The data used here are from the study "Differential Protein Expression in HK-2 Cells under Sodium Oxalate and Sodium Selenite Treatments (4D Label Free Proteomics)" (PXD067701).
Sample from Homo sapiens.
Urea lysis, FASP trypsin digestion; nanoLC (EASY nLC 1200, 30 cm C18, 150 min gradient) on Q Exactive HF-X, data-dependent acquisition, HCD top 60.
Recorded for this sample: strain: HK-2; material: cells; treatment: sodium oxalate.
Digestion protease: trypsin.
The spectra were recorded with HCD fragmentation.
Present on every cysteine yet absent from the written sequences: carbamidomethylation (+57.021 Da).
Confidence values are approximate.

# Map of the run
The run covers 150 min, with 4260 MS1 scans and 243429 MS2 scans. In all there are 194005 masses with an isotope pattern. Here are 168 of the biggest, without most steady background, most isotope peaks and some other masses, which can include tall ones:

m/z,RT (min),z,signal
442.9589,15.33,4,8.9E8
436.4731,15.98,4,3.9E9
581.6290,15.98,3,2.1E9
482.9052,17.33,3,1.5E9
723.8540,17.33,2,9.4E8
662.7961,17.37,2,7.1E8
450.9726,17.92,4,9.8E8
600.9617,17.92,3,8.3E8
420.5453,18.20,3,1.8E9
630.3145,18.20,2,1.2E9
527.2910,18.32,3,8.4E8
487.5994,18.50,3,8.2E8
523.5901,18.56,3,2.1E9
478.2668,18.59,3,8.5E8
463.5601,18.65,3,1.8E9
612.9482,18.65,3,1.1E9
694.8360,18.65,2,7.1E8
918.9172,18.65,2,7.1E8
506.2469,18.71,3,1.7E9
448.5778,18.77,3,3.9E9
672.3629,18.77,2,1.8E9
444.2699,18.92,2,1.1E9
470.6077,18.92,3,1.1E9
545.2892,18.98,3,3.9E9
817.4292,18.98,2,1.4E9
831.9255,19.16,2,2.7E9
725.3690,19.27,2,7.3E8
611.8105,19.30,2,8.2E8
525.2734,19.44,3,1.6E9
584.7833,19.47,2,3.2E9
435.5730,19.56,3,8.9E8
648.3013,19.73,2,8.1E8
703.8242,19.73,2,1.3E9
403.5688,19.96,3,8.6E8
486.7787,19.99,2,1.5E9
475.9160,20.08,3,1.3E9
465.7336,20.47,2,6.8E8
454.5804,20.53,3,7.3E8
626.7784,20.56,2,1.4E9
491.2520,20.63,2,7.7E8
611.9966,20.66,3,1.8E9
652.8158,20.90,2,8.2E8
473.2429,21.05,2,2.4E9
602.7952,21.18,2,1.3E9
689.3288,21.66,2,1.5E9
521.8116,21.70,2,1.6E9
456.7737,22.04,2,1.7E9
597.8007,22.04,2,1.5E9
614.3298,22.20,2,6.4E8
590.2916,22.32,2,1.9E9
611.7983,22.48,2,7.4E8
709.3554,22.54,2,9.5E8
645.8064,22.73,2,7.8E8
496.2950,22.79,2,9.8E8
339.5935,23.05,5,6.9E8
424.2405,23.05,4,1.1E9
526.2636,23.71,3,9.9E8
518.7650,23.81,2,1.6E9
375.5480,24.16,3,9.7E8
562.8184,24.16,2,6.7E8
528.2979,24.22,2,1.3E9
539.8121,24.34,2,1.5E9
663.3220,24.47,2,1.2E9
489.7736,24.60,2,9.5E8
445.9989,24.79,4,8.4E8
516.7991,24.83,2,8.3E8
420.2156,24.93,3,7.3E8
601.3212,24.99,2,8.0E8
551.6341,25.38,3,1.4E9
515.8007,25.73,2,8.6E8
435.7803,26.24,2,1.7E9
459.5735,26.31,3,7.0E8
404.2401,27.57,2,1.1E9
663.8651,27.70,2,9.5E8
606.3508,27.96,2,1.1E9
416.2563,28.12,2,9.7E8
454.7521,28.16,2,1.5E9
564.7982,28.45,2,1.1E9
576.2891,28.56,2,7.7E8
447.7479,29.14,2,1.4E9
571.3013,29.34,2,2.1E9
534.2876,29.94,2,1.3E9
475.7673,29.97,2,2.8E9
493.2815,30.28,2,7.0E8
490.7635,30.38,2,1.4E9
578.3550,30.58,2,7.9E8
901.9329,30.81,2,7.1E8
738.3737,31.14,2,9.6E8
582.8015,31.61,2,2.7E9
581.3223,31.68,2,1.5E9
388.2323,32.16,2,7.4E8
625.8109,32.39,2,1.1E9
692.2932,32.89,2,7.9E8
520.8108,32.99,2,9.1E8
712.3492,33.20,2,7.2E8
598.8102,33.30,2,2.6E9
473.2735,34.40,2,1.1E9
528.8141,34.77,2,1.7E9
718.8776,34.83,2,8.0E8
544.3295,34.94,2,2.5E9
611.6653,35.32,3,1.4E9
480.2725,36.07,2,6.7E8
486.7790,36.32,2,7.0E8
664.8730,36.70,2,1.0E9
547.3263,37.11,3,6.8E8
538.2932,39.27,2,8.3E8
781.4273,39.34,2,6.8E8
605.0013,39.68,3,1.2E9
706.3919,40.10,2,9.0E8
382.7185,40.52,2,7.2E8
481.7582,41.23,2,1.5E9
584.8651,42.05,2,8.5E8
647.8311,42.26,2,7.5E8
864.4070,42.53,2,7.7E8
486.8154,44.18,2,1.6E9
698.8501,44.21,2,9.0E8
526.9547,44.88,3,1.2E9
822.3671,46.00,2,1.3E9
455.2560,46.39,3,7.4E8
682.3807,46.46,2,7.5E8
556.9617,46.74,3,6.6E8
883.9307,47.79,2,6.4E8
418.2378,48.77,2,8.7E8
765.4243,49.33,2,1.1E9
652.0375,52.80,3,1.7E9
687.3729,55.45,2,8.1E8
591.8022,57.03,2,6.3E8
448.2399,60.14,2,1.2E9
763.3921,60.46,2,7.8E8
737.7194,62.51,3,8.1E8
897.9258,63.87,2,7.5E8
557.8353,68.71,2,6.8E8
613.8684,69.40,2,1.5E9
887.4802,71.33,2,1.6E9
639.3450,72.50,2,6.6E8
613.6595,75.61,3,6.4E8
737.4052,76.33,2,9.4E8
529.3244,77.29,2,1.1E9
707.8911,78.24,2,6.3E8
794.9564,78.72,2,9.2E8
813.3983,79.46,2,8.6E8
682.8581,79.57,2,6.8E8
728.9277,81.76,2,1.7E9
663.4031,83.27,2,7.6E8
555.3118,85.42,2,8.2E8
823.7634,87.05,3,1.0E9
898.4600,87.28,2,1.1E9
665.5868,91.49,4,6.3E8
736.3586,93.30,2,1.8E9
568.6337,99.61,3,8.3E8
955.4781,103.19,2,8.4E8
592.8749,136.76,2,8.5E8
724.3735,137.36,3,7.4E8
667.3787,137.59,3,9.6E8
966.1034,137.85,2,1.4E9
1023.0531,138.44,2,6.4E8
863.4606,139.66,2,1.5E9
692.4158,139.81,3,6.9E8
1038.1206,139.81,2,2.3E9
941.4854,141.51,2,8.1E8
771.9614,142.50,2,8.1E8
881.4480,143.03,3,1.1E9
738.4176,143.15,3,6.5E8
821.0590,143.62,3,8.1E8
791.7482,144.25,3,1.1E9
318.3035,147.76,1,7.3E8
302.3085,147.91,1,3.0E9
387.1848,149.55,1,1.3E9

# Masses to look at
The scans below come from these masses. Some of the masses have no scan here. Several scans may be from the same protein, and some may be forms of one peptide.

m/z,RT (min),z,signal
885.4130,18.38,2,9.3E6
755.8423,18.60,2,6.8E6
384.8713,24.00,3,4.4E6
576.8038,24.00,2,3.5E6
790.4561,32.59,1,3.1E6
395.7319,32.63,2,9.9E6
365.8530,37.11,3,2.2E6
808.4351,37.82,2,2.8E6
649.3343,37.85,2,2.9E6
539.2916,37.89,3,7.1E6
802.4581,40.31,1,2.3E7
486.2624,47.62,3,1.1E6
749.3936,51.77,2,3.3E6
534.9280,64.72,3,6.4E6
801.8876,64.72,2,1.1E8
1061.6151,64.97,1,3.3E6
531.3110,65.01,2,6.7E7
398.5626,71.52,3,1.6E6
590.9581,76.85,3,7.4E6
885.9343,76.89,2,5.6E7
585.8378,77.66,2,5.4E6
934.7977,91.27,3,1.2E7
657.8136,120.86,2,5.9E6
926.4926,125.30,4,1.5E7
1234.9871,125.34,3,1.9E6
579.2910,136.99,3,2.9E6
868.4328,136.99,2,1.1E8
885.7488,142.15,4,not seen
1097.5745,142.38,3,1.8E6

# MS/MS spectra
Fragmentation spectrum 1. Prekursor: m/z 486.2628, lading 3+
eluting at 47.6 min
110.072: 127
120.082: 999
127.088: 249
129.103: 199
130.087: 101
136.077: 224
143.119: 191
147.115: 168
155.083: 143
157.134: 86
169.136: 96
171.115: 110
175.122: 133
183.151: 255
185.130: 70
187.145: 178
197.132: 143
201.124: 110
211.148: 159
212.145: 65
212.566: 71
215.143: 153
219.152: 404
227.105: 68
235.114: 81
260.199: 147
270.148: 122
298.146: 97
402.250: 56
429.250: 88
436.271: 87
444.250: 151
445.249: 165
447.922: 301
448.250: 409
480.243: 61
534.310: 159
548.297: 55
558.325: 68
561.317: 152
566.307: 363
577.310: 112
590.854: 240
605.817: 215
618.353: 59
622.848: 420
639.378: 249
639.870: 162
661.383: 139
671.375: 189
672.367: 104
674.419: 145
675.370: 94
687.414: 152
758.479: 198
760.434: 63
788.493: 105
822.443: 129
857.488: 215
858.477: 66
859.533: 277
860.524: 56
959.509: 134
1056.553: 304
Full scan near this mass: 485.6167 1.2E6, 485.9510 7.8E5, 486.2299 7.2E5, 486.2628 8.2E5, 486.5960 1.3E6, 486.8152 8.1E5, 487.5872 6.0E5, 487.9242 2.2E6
Putative IDs:
#1 FVGPPHFQVICR (good, 95%)
From: Cytoplasmic FMR1-interacting protein 1 (CYFIP1, Q7L576)
Labelled peaks:
m/z 110.072: imm. H
m/z 120.082: imm. F
m/z 175.122: y1
m/z 219.152: a2
m/z 480.243: y7²⁺
m/z 577.310: y9²⁺
m/z 605.817: y10²⁺
m/z 675.370: y5
m/z 822.443: y6
m/z 959.509: y7
m/z 1056.553: y8

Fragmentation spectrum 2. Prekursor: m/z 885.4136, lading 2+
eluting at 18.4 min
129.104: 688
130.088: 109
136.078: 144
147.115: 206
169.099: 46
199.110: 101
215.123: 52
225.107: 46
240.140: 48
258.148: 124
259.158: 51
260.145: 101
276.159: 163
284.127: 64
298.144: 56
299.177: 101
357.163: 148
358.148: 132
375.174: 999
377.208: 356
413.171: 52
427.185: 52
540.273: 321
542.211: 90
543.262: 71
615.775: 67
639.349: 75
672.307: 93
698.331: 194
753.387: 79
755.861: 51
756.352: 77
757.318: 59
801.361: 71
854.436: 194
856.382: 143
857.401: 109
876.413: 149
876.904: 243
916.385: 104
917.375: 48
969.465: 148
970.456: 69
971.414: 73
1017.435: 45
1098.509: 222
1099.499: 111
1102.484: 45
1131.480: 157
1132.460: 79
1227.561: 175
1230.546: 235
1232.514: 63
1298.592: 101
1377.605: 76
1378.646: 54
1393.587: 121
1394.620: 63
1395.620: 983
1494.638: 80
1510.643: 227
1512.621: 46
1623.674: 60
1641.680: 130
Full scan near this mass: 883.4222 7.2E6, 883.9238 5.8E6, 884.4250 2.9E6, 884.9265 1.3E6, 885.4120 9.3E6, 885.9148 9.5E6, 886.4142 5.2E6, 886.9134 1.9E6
Putative IDs:
#1 KMDPAEEDTNVYTEK (firm, 99%)
From: Syndecan-2 (SDC2, P34741)
Labelled peaks:
m/z 129.104: y1-H2O
m/z 130.088: y1-NH3
m/z 136.078: imm. Y
m/z 147.115: y1
m/z 169.099: PA internal
m/z 258.148: y2-H2O
m/z 260.145: b2
m/z 276.159: y2
m/z 284.127: DPA internal
m/z 298.144: PAE internal
m/z 357.163: b3-H2O
m/z 358.148: b3-NH3
m/z 375.174: b3
m/z 377.208: y3
m/z 413.171: DPAE internal
m/z 427.185: PAEE internal
m/z 540.273: y4
m/z 543.262: b5
m/z 615.775: b11²⁺
m/z 639.349: y5
m/z 672.307: b6
m/z 698.331: y12²⁺
m/z 753.387: y6
m/z 801.361: b7
m/z 854.436: y7
m/z 876.413: parent-H2O²⁺
m/z 876.904: parent-NH3²⁺
m/z 916.385: b8
m/z 969.465: y8
m/z 1017.435: b9
m/z 1098.509: y9
m/z 1131.480: b10
m/z 1227.561: y10
m/z 1230.546: b11
m/z 1298.592: y11
m/z 1393.587: b12
m/z 1395.620: y12
m/z 1494.638: b13
m/z 1510.643: y13
m/z 1623.674: b14

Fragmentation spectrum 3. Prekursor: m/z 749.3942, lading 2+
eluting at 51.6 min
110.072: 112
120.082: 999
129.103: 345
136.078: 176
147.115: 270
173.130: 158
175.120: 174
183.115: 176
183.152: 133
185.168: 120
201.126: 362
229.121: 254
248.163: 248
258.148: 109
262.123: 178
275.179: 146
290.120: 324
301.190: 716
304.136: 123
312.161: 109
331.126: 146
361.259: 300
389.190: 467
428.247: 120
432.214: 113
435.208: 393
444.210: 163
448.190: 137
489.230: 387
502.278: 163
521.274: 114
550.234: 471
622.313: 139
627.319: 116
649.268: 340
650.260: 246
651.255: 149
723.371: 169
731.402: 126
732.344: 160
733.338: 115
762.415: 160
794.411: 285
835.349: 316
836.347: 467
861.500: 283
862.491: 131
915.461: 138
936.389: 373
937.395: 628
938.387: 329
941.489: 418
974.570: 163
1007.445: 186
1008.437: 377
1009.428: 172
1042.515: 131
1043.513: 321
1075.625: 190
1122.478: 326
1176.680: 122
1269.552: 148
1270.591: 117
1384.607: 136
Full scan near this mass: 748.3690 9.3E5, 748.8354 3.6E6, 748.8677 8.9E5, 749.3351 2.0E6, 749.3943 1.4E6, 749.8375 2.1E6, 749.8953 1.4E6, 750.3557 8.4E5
Putative IDs:
#1 ISENLFATTGYPGK (firm, 99%)
From: Nucleoporin Nup37 (NUP37, Q8NFH4)
Labelled peaks:
m/z 120.082: imm. F
m/z 129.103: y1-H2O
m/z 136.078: imm. Y
m/z 147.115: y1
m/z 173.130: a2
m/z 183.115: b2-H2O
m/z 201.126: b2
m/z 301.190: y3
m/z 312.161: b3-H2O
m/z 331.126: SEN internal
m/z 389.190: y8-NH3²⁺
m/z 444.210: b4
m/z 521.274: y5
m/z 622.313: y6
m/z 723.371: y7
m/z 794.411: y8
m/z 941.489: y9

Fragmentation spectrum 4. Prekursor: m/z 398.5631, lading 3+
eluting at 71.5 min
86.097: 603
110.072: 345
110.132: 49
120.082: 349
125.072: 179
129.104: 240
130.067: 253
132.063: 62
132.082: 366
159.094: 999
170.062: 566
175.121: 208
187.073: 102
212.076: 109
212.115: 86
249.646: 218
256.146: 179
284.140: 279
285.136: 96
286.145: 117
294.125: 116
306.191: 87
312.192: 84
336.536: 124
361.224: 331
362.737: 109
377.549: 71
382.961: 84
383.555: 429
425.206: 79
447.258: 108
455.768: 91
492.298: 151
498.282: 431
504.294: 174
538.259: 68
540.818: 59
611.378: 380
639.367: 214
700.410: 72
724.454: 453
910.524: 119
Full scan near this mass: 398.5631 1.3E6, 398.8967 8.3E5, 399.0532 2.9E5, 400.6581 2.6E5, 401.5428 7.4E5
Putative IDs:
#1 WPWLLHSVR (firm, 99%)
From: General transcription factor 3C polypeptide 1 (GTF3C1, Q12789)
Labelled peaks:
m/z 86.097: imm. L/I
m/z 110.072: imm. H
m/z 159.094: imm. W
m/z 175.121: y1
m/z 249.646: y4²⁺
m/z 256.146: a2
m/z 284.140: b2
m/z 306.191: y5²⁺
m/z 336.536: y8³⁺
m/z 361.224: y3
m/z 362.737: y6²⁺
m/z 447.258: y7-NH3²⁺
m/z 455.768: y7²⁺
m/z 498.282: y4
m/z 504.294: y8²⁺
m/z 611.378: y5
m/z 724.454: y6
m/z 910.524: y7

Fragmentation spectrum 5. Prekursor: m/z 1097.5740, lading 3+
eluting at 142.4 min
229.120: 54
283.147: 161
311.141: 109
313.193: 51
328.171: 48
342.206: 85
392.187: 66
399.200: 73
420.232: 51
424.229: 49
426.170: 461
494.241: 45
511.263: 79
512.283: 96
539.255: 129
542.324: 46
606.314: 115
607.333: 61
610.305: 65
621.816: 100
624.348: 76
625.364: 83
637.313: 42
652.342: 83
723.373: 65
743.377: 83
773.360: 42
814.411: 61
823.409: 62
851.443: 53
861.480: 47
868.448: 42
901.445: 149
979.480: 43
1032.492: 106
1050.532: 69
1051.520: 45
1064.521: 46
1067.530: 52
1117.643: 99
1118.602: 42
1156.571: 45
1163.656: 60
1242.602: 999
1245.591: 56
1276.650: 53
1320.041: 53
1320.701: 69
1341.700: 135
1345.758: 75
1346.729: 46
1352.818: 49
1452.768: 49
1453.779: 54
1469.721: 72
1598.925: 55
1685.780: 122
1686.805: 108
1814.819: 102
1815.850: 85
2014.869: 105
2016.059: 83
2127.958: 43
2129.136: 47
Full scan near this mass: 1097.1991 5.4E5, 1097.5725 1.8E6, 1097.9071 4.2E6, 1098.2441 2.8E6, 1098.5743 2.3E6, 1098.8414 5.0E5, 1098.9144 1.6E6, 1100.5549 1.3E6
Putative IDs:
#1 FYDLLAQQAILSLESEQVPLMSAHWCLK (firm, 99%)
From: Nucleoporin Nup37 (NUP37, Q8NFH4)
Labelled peaks:
m/z 229.120: DL internal
m/z 283.147: a2
m/z 311.141: b2
m/z 313.193: LAQ internal
m/z 342.206: DLL internal
m/z 392.187: YDL internal
m/z 399.200: y6-NH3²⁺
m/z 420.232: y3
m/z 426.170: b3
m/z 511.263: a4
m/z 539.255: b4
m/z 606.314: y4
m/z 621.816: y10²⁺
m/z 624.348: a5
m/z 652.342: b5
m/z 723.373: b6
m/z 743.377: y5
m/z 814.411: y6
m/z 851.443: b7
m/z 901.445: y7
m/z 979.480: b8
m/z 1032.492: y8
m/z 1050.532: b9
m/z 1064.521: y18²⁺
m/z 1242.602: y10
m/z 1341.700: y11
m/z 1346.729: b12-NH3
m/z 1469.721: y12
m/z 2129.136: b19-NH3

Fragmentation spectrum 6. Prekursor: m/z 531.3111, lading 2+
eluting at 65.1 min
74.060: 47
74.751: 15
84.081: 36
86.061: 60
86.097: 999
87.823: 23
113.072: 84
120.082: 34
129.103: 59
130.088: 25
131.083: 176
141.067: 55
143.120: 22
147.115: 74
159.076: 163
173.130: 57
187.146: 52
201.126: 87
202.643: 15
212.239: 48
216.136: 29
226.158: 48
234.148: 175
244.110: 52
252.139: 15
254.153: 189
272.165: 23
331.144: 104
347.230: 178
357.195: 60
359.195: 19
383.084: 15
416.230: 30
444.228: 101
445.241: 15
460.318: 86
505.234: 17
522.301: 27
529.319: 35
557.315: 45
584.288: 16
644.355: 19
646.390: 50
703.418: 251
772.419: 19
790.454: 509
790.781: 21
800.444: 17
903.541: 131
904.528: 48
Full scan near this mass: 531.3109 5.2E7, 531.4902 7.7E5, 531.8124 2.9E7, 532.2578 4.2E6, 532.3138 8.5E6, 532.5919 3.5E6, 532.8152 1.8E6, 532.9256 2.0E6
Putative IDs:
#1 GTLSGWILSK (firm, 99%)
From: Calnexin (CANX, P27824)
Labelled peaks:
m/z 74.060: imm. T
m/z 84.081: imm. K-NH3
m/z 86.097: imm. L/I
m/z 129.103: y1-H2O
m/z 130.088: y1-NH3
m/z 131.083: a2
m/z 141.067: b2-H2O
m/z 147.115: y1
m/z 159.076: b2
m/z 173.130: LS-CO internal
m/z 201.126: LS internal
m/z 216.136: y2-H2O
m/z 234.148: y2
m/z 244.110: GW internal
m/z 254.153: b3-H2O
m/z 272.165: b3
m/z 331.144: SGW internal
m/z 347.230: y3
m/z 357.195: GWI internal
m/z 359.195: b4
m/z 444.228: LSGW internal
m/z 460.318: y4
m/z 522.301: parent-H2O²⁺
m/z 584.288: b6-H2O
m/z 646.390: y5
m/z 703.418: y6
m/z 790.454: y7
m/z 903.541: y8

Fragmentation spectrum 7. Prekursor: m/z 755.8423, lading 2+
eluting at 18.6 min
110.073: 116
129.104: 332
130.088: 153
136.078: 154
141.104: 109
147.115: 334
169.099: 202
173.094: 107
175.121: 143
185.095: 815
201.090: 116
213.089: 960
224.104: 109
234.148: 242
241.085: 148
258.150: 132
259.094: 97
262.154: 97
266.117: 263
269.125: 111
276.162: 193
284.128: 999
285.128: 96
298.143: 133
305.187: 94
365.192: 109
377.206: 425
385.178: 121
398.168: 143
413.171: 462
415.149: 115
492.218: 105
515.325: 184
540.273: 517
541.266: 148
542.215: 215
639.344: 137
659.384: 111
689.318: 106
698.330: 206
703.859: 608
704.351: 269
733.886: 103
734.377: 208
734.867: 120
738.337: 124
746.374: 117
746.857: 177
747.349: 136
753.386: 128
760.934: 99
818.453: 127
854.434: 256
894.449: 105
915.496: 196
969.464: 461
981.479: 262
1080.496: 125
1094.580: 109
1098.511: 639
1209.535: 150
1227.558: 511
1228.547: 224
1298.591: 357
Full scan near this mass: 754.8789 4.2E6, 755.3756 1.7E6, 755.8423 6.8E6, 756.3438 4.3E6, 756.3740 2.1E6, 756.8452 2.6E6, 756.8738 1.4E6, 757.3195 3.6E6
Against scan 2, the neutral mass is about 259.14 Da lighter. Shared peaks include that scan's y5, y6, y7, y8, y9, y10, y11 and y12²⁺. Shifted by that mass: that scan's b5 to 284.128 (b3 here), b6 to 413.171 (b4 here), b7 to 542.215 (b5 here).
Putative IDs:
#1 DPAEEDTNVYTEK (firm, 99%)
From: Syndecan-2 (SDC2, P34741)
Labelled peaks:
m/z 129.104: y1-H2O
m/z 130.088: y1-NH3
m/z 136.078: imm. Y
m/z 141.104: PA-CO internal
m/z 147.115: y1
m/z 169.099: PA internal
m/z 173.094: AE-CO internal
m/z 185.095: a2
m/z 201.090: AE internal
m/z 213.089: b2
m/z 241.085: EE-H2O internal
m/z 258.150: y2-H2O
m/z 259.094: EE internal
m/z 266.117: b3-H2O
m/z 276.162: y2
m/z 284.128: b3
m/z 298.143: PAE internal
m/z 377.206: y3
m/z 385.178: a4
m/z 413.171: b4
m/z 540.273: y4
m/z 542.215: b5
m/z 639.344: y5
m/z 689.318: y12-H2O²⁺
m/z 698.330: y12²⁺
m/z 753.386: y6
m/z 854.434: y7
m/z 969.464: y8
m/z 1080.496: y9-H2O
m/z 1098.511: y9
m/z 1209.535: y10-H2O
m/z 1227.558: y10
m/z 1298.591: y11

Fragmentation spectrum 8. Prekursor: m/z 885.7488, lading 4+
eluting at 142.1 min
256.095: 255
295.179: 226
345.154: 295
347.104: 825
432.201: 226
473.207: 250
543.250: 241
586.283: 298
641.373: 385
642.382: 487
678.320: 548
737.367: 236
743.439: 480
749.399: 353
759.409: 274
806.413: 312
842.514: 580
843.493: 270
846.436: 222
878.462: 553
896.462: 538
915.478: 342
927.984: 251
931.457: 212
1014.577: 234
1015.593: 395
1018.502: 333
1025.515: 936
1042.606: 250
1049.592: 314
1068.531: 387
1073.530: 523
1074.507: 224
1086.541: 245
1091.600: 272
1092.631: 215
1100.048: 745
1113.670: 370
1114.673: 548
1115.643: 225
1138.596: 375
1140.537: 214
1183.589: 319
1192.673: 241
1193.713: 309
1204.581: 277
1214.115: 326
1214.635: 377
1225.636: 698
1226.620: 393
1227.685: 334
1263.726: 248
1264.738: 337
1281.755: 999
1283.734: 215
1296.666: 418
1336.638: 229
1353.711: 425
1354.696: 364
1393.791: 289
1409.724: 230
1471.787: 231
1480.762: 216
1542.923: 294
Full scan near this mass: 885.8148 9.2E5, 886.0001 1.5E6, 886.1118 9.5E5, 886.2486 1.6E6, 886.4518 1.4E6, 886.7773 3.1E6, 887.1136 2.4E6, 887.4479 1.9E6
Putative IDs:
#1 LLLADEN(deam)GHVGGLNLLAAGAMAGVPAASLVTPADVIK (tentative, 40%)
#2 LLLADENGHVGGLN(deam)LLAAGAMAGVPAASLVTPADVIK (speculative, 5%)
The fragments leave the site open.
From: Electrogenic aspartate/glutamate antiporter SLC25A12, mitochondrial (SLC25A12, O75746), if the peptide is right
Labelled peaks (best match):
m/z 641.373: y13²⁺
m/z 642.382: y6
m/z 743.439: y7
m/z 759.409: b15²⁺
m/z 842.514: y8
m/z 878.462: b18-NH3²⁺
m/z 915.478: b19²⁺
m/z 1042.606: y10
m/z 1113.670: y11
m/z 1214.115: b26²⁺
m/z 1263.726: y13-H2O
m/z 1264.738: y13-NH3
m/z 1281.755: y13

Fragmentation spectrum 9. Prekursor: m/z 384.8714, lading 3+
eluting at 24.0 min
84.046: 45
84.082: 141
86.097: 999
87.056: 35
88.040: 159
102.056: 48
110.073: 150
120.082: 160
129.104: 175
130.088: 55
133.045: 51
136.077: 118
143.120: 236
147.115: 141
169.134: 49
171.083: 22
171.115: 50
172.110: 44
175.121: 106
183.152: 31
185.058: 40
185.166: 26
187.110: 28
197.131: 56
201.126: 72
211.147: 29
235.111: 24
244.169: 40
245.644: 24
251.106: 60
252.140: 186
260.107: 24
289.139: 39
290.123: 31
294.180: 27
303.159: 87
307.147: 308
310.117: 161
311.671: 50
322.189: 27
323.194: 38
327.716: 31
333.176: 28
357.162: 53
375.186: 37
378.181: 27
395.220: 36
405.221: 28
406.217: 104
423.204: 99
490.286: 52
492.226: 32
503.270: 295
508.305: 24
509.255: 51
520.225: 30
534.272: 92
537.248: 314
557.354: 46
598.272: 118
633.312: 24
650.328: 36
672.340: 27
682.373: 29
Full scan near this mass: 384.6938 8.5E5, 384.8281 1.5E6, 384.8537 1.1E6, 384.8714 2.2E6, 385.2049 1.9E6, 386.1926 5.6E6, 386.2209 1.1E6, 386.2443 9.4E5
Putative IDs:
#1 DGHLNLPVCK (firm, 99%)
From: General transcription factor 3C polypeptide 1 (GTF3C1, Q12789)
Labelled peaks:
m/z 84.082: imm. K-NH3
m/z 86.097: imm. L/I
m/z 87.056: imm. N
m/z 88.040: a1
m/z 110.073: imm. H
m/z 129.104: y1-H2O
m/z 130.088: y1-NH3
m/z 133.045: imm. C(cam)
m/z 147.115: y1
m/z 169.134: PV-CO internal
m/z 183.152: LP-CO internal
m/z 197.131: PV internal
m/z 211.147: LP internal
m/z 252.140: y4²⁺
m/z 260.107: VC internal
m/z 289.139: y2-H2O
m/z 290.123: y2-NH3
m/z 307.147: y2
m/z 310.117: b3
m/z 357.162: PVC internal
m/z 406.217: y3
m/z 423.204: b4
m/z 503.270: y4
m/z 509.255: a5
m/z 520.225: b5-NH3
m/z 537.248: b5
m/z 633.312: b6-NH3
m/z 650.328: b6

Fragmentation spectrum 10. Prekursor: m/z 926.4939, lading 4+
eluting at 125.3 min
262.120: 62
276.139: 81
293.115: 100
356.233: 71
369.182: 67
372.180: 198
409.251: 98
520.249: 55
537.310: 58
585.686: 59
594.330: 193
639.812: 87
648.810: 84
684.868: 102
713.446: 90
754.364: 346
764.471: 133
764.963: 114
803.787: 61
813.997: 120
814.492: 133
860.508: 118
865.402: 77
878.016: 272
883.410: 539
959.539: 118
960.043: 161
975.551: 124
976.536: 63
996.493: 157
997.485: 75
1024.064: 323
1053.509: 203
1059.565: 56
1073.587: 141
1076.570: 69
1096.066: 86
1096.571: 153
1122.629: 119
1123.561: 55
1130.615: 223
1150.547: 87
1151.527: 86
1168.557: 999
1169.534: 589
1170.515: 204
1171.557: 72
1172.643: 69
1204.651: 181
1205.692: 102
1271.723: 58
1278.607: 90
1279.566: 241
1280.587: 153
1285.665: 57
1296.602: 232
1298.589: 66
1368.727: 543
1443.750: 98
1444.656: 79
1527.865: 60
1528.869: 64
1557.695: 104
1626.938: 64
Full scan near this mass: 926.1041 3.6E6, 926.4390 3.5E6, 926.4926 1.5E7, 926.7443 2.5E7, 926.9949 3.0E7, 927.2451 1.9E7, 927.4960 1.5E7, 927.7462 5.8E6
Putative IDs:
#1 LNKPFLFDTKPLIVQYEVNFQN(deam)GIECGGAYVK (firm, 99%)
From: Calnexin (CANX, P27824)
Labelled peaks:
m/z 262.120: NF internal
m/z 293.115: YE internal
m/z 356.233: b3
m/z 409.251: y3
m/z 537.310: y5
m/z 585.686: b15³⁺
m/z 594.330: y6
m/z 648.810: y12²⁺
m/z 713.446: b6
m/z 754.364: y7
m/z 813.997: b14²⁺
m/z 814.492: b14²⁺ 13C
m/z 860.508: b7
m/z 865.402: y8-H2O
m/z 878.016: b15²⁺
m/z 883.410: y8
m/z 959.539: b16²⁺
m/z 960.043: b16²⁺ 13C
m/z 975.551: b8
m/z 996.493: y9
m/z 997.485: y26³⁺
m/z 1024.064: b17²⁺
m/z 1053.509: y10
m/z 1059.565: b9-NH3
m/z 1073.587: b18²⁺
m/z 1076.570: b9
m/z 1130.615: b19²⁺
m/z 1150.547: y11-H2O
m/z 1151.527: y11-NH3
m/z 1168.557: y11
m/z 1204.651: b10
m/z 1278.607: y12-H2O
m/z 1279.566: y12-NH3
m/z 1296.602: y12
m/z 1527.865: b13
m/z 1528.869: b13 13C
m/z 1557.695: y14
m/z 1626.938: b14

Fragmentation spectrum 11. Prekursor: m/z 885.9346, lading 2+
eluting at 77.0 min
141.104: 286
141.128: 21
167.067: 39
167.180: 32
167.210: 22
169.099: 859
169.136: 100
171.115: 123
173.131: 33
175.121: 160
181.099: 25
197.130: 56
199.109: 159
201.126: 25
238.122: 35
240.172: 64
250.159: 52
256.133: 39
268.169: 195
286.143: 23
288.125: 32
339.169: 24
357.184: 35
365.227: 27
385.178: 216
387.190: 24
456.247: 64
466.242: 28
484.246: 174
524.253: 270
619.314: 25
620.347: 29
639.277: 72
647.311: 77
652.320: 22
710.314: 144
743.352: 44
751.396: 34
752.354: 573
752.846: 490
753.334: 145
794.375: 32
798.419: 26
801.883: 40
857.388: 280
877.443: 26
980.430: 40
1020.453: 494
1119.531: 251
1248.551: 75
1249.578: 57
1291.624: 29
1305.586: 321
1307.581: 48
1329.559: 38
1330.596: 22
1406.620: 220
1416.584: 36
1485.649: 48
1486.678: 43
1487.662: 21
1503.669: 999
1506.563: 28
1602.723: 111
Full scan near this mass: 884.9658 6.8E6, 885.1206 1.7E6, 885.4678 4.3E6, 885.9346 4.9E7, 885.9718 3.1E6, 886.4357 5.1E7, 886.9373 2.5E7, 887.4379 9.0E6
Putative IDs:
#1 APVPTGEVYFADSFDR (firm, 99%)
From: Calnexin (CANX, P27824)
Labelled peaks:
m/z 141.104: a2
m/z 169.099: b2
m/z 169.136: PV-CO internal
m/z 171.115: PT-CO internal
m/z 175.121: y1
m/z 181.099: PT-H2O internal
m/z 197.130: PV internal
m/z 199.109: PT internal
m/z 238.122: PTG-H2O internal
m/z 240.172: a3
m/z 250.159: b3-H2O
m/z 256.133: PTG internal
m/z 268.169: b3
m/z 286.143: GEV internal
m/z 365.227: b4
m/z 385.178: PTGE internal
m/z 387.190: TGEV internal
m/z 484.246: PTGEV internal
m/z 524.253: y4
m/z 639.277: y5
m/z 647.311: PTGEVY internal
m/z 652.320: b7
m/z 710.314: y6
m/z 743.352: y13-H2O²⁺
m/z 751.396: b8
m/z 752.354: y13²⁺
m/z 801.883: y14²⁺
m/z 857.388: y7
m/z 1020.453: y8
m/z 1119.531: y9
m/z 1248.551: y10
m/z 1305.586: y11
m/z 1406.620: y12
m/z 1485.649: y13-H2O
m/z 1486.678: y13-NH3
m/z 1503.669: y13
m/z 1602.723: y14

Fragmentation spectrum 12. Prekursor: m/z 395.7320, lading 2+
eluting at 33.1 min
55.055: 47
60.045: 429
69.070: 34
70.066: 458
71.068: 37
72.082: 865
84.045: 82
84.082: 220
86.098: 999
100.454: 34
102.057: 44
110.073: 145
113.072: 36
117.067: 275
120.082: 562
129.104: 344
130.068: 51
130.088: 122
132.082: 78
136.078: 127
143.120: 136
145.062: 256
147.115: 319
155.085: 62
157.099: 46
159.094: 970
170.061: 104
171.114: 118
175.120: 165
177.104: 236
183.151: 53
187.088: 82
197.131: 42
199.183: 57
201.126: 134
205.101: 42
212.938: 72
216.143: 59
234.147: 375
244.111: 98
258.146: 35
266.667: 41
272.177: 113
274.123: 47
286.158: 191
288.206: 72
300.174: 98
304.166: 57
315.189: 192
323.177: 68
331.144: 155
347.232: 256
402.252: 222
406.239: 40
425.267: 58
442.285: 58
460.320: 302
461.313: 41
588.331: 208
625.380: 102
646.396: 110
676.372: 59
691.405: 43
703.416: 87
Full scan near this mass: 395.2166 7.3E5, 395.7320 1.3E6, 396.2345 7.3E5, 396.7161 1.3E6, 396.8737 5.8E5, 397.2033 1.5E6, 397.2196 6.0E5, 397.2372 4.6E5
Against scan 6, this peptide measures about 271.16 Da lighter. Shared peaks include that scan's y1, y2, y3, y4, y5 and y6.
Putative IDs:
#1 SGWILSK (firm, 99%)
From: Calnexin (CANX, P27824)
Labelled peaks:
m/z 60.045: a1
m/z 84.082: imm. K-NH3
m/z 86.098: imm. L/I
m/z 117.067: a2
m/z 129.104: y1-H2O
m/z 130.088: y1-NH3
m/z 145.062: b2
m/z 147.115: y1
m/z 159.094: imm. W
m/z 201.126: LS internal
m/z 234.147: y2
m/z 244.111: GW internal
m/z 272.177: WI-CO internal
m/z 300.174: WI internal
m/z 315.189: y5-NH3²⁺
m/z 331.144: b3
m/z 347.232: y3
m/z 460.320: y4
m/z 646.396: y5
m/z 703.416: y6

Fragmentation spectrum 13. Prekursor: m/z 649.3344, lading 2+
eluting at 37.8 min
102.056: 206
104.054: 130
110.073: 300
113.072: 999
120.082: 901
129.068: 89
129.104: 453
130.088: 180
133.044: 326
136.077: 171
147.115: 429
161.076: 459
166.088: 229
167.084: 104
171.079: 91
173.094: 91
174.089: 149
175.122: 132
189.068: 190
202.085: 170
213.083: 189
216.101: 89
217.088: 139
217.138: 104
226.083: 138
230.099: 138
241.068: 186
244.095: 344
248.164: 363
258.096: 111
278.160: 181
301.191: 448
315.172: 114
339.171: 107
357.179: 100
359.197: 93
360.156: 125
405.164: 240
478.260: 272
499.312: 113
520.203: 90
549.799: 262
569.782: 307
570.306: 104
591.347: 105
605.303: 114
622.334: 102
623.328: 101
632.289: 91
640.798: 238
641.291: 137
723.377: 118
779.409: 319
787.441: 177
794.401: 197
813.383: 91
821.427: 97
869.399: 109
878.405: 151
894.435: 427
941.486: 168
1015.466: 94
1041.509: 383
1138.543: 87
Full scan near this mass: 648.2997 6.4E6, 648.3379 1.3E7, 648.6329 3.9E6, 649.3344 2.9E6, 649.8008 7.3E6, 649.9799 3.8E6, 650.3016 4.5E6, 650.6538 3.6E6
Relative to scan 3, the neutral mass is about 200.12 Da lighter. Recurring here: scan 3's y1, y3, y7, y8 and y9. Moved by the same mass: scan 3's b4 to 244.095 (b2 here).
Putative IDs:
#1 ENLFATTGYPGK (firm, 99%)
From: Nucleoporin Nup37 (NUP37, Q8NFH4)
Labelled peaks:
m/z 102.056: a1
m/z 120.082: imm. F
m/z 129.104: y1-H2O
m/z 130.088: y1-NH3
m/z 136.077: imm. Y
m/z 147.115: y1
m/z 216.101: a2
m/z 226.083: b2-H2O
m/z 244.095: b2
m/z 301.191: y3
m/z 339.171: b3-H2O
m/z 357.179: b3
m/z 605.303: y6-NH3
m/z 622.334: y6
m/z 723.377: y7
m/z 794.401: y8
m/z 941.486: y9

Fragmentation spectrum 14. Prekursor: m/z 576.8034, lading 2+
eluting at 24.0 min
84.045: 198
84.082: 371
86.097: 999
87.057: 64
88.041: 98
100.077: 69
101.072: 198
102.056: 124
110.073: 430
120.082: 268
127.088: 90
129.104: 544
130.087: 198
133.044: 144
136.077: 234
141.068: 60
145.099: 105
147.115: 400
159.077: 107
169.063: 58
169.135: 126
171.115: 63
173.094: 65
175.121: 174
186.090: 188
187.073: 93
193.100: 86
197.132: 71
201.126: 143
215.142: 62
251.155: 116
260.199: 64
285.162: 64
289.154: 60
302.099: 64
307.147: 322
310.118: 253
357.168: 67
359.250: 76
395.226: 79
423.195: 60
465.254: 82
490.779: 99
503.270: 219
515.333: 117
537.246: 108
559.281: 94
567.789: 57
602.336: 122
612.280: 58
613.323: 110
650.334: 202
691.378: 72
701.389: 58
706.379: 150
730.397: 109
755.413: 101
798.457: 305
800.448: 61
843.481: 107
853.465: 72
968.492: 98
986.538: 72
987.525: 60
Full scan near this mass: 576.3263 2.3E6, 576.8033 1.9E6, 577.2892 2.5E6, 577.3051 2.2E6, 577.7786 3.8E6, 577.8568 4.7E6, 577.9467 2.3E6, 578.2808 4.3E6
The same neutral mass as scan 9, at another charge and at about the same time. Shared peaks include that scan's b3, b4, b5, b6, y1, y2 and y4.
Putative IDs:
#1 DGHLNLPVCK (firm, 99%)
From: General transcription factor 3C polypeptide 1 (GTF3C1, Q12789)
Labelled peaks:
m/z 84.082: imm. K-NH3
m/z 86.097: imm. L/I
m/z 87.057: imm. N
m/z 88.041: a1
m/z 110.073: imm. H
m/z 129.104: y1-H2O
m/z 130.087: y1-NH3
m/z 133.044: imm. C(cam)
m/z 147.115: y1
m/z 307.147: y2
m/z 310.118: b3
m/z 423.195: b4
m/z 490.779: y8²⁺
m/z 503.270: y4
m/z 537.246: b5
m/z 567.789: parent-H2O²⁺
m/z 650.334: b6
m/z 730.397: y6
m/z 843.481: y7

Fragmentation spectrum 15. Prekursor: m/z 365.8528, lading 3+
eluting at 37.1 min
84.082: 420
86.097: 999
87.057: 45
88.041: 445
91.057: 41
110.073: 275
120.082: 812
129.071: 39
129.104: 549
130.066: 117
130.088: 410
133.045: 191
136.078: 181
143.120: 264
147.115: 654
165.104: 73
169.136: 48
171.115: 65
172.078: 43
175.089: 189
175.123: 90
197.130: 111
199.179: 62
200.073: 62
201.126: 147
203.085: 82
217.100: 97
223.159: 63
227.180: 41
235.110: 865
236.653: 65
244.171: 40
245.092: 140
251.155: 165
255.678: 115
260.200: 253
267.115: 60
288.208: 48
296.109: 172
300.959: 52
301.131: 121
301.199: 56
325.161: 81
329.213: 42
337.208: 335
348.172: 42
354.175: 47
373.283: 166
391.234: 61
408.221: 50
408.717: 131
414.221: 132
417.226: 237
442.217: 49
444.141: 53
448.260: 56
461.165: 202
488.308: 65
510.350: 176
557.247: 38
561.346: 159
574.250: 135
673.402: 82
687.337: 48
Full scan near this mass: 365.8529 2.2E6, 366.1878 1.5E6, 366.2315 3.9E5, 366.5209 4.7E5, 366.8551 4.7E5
Putative IDs:
#1 DFCYHLLK (firm, 99%)
From: Cytoplasmic FMR1-interacting protein 1 (CYFIP1, Q7L576) (or a close relative)
Labelled peaks:
m/z 84.082: imm. K-NH3
m/z 86.097: imm. L/I
m/z 88.041: a1
m/z 110.073: imm. H
m/z 120.082: imm. F
m/z 129.104: y1-H2O
m/z 130.088: y1-NH3
m/z 133.045: imm. C(cam)
m/z 136.078: imm. Y
m/z 147.115: y1
m/z 223.159: HL-CO internal
m/z 227.180: LL internal
m/z 235.110: a2
m/z 245.092: b2-H2O
m/z 251.155: HL internal
m/z 255.678: y4²⁺
m/z 260.200: y2
m/z 301.131: YH internal
m/z 337.208: y5²⁺
m/z 373.283: y3
m/z 408.717: y6-NH3²⁺
m/z 414.221: YHL internal
m/z 417.226: y6²⁺
m/z 461.165: CYH internal
m/z 510.350: y4
m/z 574.250: CYHL internal
m/z 673.402: y5

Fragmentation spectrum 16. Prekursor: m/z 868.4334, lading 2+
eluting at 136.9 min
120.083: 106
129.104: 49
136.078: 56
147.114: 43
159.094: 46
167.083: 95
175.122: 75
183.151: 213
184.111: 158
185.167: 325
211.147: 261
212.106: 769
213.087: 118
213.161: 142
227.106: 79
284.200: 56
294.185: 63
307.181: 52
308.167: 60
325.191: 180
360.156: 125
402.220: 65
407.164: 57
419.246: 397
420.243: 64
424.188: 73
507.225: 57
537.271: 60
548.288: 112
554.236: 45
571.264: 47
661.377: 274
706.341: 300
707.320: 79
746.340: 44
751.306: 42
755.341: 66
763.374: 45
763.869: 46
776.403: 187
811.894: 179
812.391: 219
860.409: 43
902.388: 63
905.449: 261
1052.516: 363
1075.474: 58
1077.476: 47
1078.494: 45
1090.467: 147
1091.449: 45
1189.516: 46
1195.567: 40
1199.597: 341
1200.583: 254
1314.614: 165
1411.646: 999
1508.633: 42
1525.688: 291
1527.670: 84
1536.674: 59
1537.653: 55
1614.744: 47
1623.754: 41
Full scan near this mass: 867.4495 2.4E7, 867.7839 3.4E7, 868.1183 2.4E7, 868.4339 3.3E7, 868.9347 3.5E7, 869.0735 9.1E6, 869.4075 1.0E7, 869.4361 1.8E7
Putative IDs:
#1 IPNPDFFEDLEPFR (firm, 99%)
From: Calnexin (CANX, P27824)
Labelled peaks:
m/z 120.083: imm. F
m/z 175.122: y1
m/z 183.151: a2
m/z 184.111: PN-CO internal
m/z 211.147: b2
m/z 212.106: PN internal
m/z 227.106: EP internal
m/z 307.181: b3-H2O
m/z 308.167: b3-NH3
m/z 325.191: b3
m/z 402.220: y3-NH3
m/z 419.246: y3
m/z 424.188: FFE internal
m/z 537.271: b5
m/z 548.288: y4
m/z 661.377: y5
m/z 706.341: y11²⁺
m/z 751.306: PDFFED internal
m/z 763.374: y12²⁺
m/z 776.403: y6
m/z 811.894: y13²⁺
m/z 812.391: y13²⁺ 13C
m/z 905.449: y7
m/z 1052.516: y8
m/z 1075.474: b9
m/z 1199.597: y9
m/z 1314.614: y10
m/z 1411.646: y11
m/z 1525.688: y12

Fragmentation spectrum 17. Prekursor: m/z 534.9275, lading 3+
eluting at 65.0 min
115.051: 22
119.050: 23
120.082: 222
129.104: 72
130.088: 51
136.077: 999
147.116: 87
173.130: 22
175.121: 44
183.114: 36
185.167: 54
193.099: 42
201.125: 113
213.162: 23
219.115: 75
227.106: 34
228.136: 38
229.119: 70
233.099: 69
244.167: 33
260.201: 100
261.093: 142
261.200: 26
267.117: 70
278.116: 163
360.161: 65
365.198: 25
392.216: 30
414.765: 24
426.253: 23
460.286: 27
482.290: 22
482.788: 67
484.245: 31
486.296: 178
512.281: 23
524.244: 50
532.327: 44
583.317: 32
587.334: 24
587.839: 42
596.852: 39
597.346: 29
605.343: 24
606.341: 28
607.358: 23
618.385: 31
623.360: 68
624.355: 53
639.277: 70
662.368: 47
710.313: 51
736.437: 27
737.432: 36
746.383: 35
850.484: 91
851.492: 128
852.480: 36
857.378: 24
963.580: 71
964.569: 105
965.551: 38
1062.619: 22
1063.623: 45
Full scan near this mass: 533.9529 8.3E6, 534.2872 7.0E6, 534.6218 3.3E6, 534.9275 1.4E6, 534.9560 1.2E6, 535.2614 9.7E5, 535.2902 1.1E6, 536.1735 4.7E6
Against scan 11, this peptide measures about 168.09 Da lighter. The peaks in common include scan 11's y1, y4, y5, y6 and y7. Shifted by that mass: that scan's b8 to 583.317 (b6 here).
Putative IDs:
#1 VPTGEVYFADSFDR (good, 90%)
From: Calnexin (CANX, P27824)
Labelled peaks:
m/z 120.082: imm. F
m/z 136.077: imm. Y
m/z 175.121: y1
m/z 219.115: y3²⁺
m/z 484.245: b5
m/z 524.244: y4
m/z 583.317: b6
m/z 639.277: y5
m/z 710.313: y6
m/z 746.383: b7
m/z 857.378: y7

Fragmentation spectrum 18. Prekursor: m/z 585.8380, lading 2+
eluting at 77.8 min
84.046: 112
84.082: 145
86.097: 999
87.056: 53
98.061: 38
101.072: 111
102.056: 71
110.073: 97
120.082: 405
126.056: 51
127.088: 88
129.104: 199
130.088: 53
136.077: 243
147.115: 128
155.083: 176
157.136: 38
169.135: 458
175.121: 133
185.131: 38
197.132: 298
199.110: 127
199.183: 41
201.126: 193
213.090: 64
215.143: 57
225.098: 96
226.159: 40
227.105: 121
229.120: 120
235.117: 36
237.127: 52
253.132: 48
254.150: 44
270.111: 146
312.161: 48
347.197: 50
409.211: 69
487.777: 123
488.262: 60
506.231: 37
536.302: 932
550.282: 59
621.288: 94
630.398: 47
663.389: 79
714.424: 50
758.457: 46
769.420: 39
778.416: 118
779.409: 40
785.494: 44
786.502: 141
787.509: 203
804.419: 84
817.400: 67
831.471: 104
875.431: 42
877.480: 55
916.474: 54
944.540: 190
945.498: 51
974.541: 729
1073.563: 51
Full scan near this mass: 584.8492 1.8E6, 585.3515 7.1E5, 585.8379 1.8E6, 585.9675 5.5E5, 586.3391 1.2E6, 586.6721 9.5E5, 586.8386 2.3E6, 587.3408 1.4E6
Putative IDs:
#1 VPPVDIVFER (firm, 99%)
From: General transcription factor 3C polypeptide 1 (GTF3C1, Q12789)
Labelled peaks:
m/z 84.046: imm. E-H2O
m/z 86.097: imm. L/I
m/z 102.056: imm. E
m/z 120.082: imm. F
m/z 169.135: a2
m/z 175.121: y1
m/z 197.132: b2
m/z 201.126: DI-CO internal
m/z 229.120: DI internal
m/z 312.161: PVD internal
m/z 409.211: PPVD internal
m/z 487.777: y8²⁺
m/z 536.302: y9²⁺
m/z 663.389: y5
m/z 778.416: y6
m/z 877.480: y7
m/z 974.541: y8

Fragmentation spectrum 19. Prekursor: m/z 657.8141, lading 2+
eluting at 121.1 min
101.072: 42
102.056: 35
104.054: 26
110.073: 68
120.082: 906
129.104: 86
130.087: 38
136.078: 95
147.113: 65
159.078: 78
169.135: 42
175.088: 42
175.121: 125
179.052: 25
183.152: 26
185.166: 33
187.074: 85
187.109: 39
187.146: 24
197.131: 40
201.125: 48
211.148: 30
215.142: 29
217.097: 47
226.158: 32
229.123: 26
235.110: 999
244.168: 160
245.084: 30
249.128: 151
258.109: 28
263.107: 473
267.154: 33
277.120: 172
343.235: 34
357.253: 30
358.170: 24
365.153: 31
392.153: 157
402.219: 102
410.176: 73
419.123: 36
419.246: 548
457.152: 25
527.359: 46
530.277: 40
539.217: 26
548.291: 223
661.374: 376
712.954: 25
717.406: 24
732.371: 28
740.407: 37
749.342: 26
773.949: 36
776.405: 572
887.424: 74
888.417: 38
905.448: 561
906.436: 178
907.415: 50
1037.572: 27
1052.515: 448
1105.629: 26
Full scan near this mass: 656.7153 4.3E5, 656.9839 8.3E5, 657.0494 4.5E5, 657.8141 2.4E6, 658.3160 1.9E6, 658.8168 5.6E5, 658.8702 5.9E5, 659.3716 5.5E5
Against scan 16, the neutral mass is about 421.24 Da lighter. Shared peaks include scan 16's y1, y3, y4, y5, y6, y7 and y8.
Putative IDs:
#1 DFFEDLEPFR (firm, 99%)
From: Calnexin (CANX, P27824)
Labelled peaks:
m/z 102.056: imm. E
m/z 120.082: imm. F
m/z 175.121: y1
m/z 201.125: DL-CO internal
m/z 229.123: DL internal
m/z 235.110: a2
m/z 249.128: FE-CO internal
m/z 263.107: b2
m/z 277.120: FE internal
m/z 392.153: FED internal
m/z 402.219: y3-NH3
m/z 410.176: b3
m/z 419.246: y3
m/z 530.277: y4-H2O
m/z 539.217: b4
m/z 548.291: y4
m/z 661.374: y5
m/z 776.405: y6
m/z 887.424: y7-H2O
m/z 888.417: y7-NH3
m/z 905.448: y7
m/z 1052.515: y8

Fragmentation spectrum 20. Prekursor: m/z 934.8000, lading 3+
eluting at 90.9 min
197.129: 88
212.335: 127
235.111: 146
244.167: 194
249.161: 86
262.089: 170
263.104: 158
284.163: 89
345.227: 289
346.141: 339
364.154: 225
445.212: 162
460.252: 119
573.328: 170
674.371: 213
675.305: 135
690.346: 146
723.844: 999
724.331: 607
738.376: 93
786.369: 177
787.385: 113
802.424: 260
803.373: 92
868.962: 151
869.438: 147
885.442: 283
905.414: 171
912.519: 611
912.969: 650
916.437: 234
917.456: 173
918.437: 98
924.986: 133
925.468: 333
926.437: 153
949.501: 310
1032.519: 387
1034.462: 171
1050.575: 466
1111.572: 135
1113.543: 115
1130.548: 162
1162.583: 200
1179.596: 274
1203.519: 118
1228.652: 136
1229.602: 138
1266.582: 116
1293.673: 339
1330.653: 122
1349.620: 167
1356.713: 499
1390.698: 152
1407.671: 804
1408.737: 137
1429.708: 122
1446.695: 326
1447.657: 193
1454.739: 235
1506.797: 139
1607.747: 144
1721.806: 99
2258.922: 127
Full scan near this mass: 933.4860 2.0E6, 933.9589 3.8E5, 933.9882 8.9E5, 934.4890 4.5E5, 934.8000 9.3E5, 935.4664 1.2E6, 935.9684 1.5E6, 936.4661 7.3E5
Putative IDs:
#1 IYATEAHVFPVQPPFAEGSDECLPK (good, 90%)
From: Nucleoporin NDC1 (NDC1, Q9BTX1)
Labelled peaks:
m/z 244.167: y2
m/z 249.161: a2
m/z 445.212: PFAE internal
m/z 675.305: y12²⁺
m/z 723.844: y13²⁺
m/z 786.369: b7
m/z 885.442: b8
m/z 905.414: y8
m/z 949.501: b17²⁺
m/z 1032.519: b9
m/z 1034.462: y9
m/z 1111.572: b10-H2O
m/z 1228.652: b11
m/z 1349.620: y12
m/z 1356.713: b12
m/z 1446.695: y13

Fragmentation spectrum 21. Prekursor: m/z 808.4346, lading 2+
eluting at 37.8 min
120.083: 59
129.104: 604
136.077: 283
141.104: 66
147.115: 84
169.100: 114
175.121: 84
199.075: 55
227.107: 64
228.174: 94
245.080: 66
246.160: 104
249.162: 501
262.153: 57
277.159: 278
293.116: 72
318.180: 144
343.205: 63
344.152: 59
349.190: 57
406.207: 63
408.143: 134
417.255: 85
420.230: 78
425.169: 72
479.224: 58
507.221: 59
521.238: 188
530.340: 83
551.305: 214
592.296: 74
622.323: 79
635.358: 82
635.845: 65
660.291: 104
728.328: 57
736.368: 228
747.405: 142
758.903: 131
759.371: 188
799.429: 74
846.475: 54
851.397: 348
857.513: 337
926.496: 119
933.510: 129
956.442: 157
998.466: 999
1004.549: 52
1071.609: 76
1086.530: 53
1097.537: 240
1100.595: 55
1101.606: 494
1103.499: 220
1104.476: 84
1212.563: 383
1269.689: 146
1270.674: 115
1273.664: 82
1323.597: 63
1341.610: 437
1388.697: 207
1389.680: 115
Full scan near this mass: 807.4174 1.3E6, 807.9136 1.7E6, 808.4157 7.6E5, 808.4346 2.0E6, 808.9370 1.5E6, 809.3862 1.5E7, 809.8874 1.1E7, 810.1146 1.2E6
Putative IDs:
#1 VKDSDDVPMVLVGNK (good, 90%)
From: GTPase HRas (HRAS, P01112) (or a close relative)
Labelled peaks:
m/z 129.104: y1-H2O
m/z 147.115: y1
m/z 228.174: b2
m/z 318.180: y3
m/z 343.205: b3
m/z 417.255: y4
m/z 530.340: y5
m/z 660.291: b6
m/z 758.903: y14²⁺
m/z 759.371: b7
m/z 799.429: parent-H2O²⁺
m/z 857.513: y8
m/z 1071.609: y10
m/z 1086.530: b10
m/z 1273.664: y12
m/z 1388.697: y13

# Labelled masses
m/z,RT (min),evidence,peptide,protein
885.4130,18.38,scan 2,KMDPAEEDTNVYTEK,SDC2
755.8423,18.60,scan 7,DPAEEDTNVYTEK,SDC2
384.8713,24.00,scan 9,DGHLNLPVCK,GTF3C1
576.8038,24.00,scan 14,DGHLNLPVCK,GTF3C1
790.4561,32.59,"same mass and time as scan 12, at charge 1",SGWILSK,CANX
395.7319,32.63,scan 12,SGWILSK,CANX
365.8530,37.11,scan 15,DFCYHLLK,CYFIP1 (or a close relative)
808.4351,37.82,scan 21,VKDSDDVPMVLVGNK,HRAS (or a close relative)
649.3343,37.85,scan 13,ENLFATTGYPGK,NUP37
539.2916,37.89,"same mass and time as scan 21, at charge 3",VKDSDDVPMVLVGNK,HRAS (or a close relative)
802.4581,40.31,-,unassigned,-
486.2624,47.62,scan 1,FVGPPHFQVICR,CYFIP1
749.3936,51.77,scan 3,ISENLFATTGYPGK,NUP37
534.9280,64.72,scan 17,VPTGEVYFADSFDR,CANX
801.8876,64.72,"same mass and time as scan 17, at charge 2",VPTGEVYFADSFDR,CANX
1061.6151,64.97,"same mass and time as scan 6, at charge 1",GTLSGWILSK,CANX
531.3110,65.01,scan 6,GTLSGWILSK,CANX
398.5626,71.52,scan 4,WPWLLHSVR,GTF3C1
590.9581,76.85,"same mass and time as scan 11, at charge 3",APVPTGEVYFADSFDR,CANX
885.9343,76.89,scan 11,APVPTGEVYFADSFDR,CANX
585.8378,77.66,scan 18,VPPVDIVFER,GTF3C1
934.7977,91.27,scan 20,IYATEAHVFPVQPPFAEGSDECLPK,NDC1
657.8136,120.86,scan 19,DFFEDLEPFR,CANX
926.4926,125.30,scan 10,LNKPFLFDTKPLIVQYEVNFQN(deam)GIECGGAYVK,CANX
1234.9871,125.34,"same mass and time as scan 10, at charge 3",LNKPFLFDTKPLIVQYEVNFQN(deam)GIECGGAYVK,CANX
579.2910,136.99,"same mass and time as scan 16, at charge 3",IPNPDFFEDLEPFR,CANX
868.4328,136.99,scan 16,IPNPDFFEDLEPFR,CANX
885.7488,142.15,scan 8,LLLADEN(deam)GHVGGLNLLAAGAMAGVPAASLVTPADVIK (only a guess),"SLC25A12, if the peptide is right"
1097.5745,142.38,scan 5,FYDLLAQQAILSLESEQVPLMSAHWCLK,NUP37

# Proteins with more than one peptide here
- Scans 1 and 15: 2 peptides of Cytoplasmic FMR1-interacting protein 1 (CYFIP1, Q7L576). These scans cover residues 908-919 and 1178-1185 of its 1253 residues. 1 of the peptides could also come from a close relative.
- Scans 2 and 7: 2 peptides of Syndecan-2 (SDC2, P34741). These scans cover residues 120-134 of its 201 residues.
- Scans 3, 5 and 13: 3 peptides of Nucleoporin Nup37 (NUP37, Q8NFH4). These scans cover residues 192-219 and 262-275 of its 326 residues.
- Scans 4, 9, 14 and 18: 3 peptides of General transcription factor 3C polypeptide 1 (GTF3C1, Q12789). These scans cover residues 357-366, 1810-1818 and 1991-2000 of its 2109 residues.
- Scans 6, 10, 11, 12, 16, 17 and 19: 7 peptides of Calnexin (CANX, P27824). These scans cover residues 62-87, 135-166 and 402-415 of its 592 residues.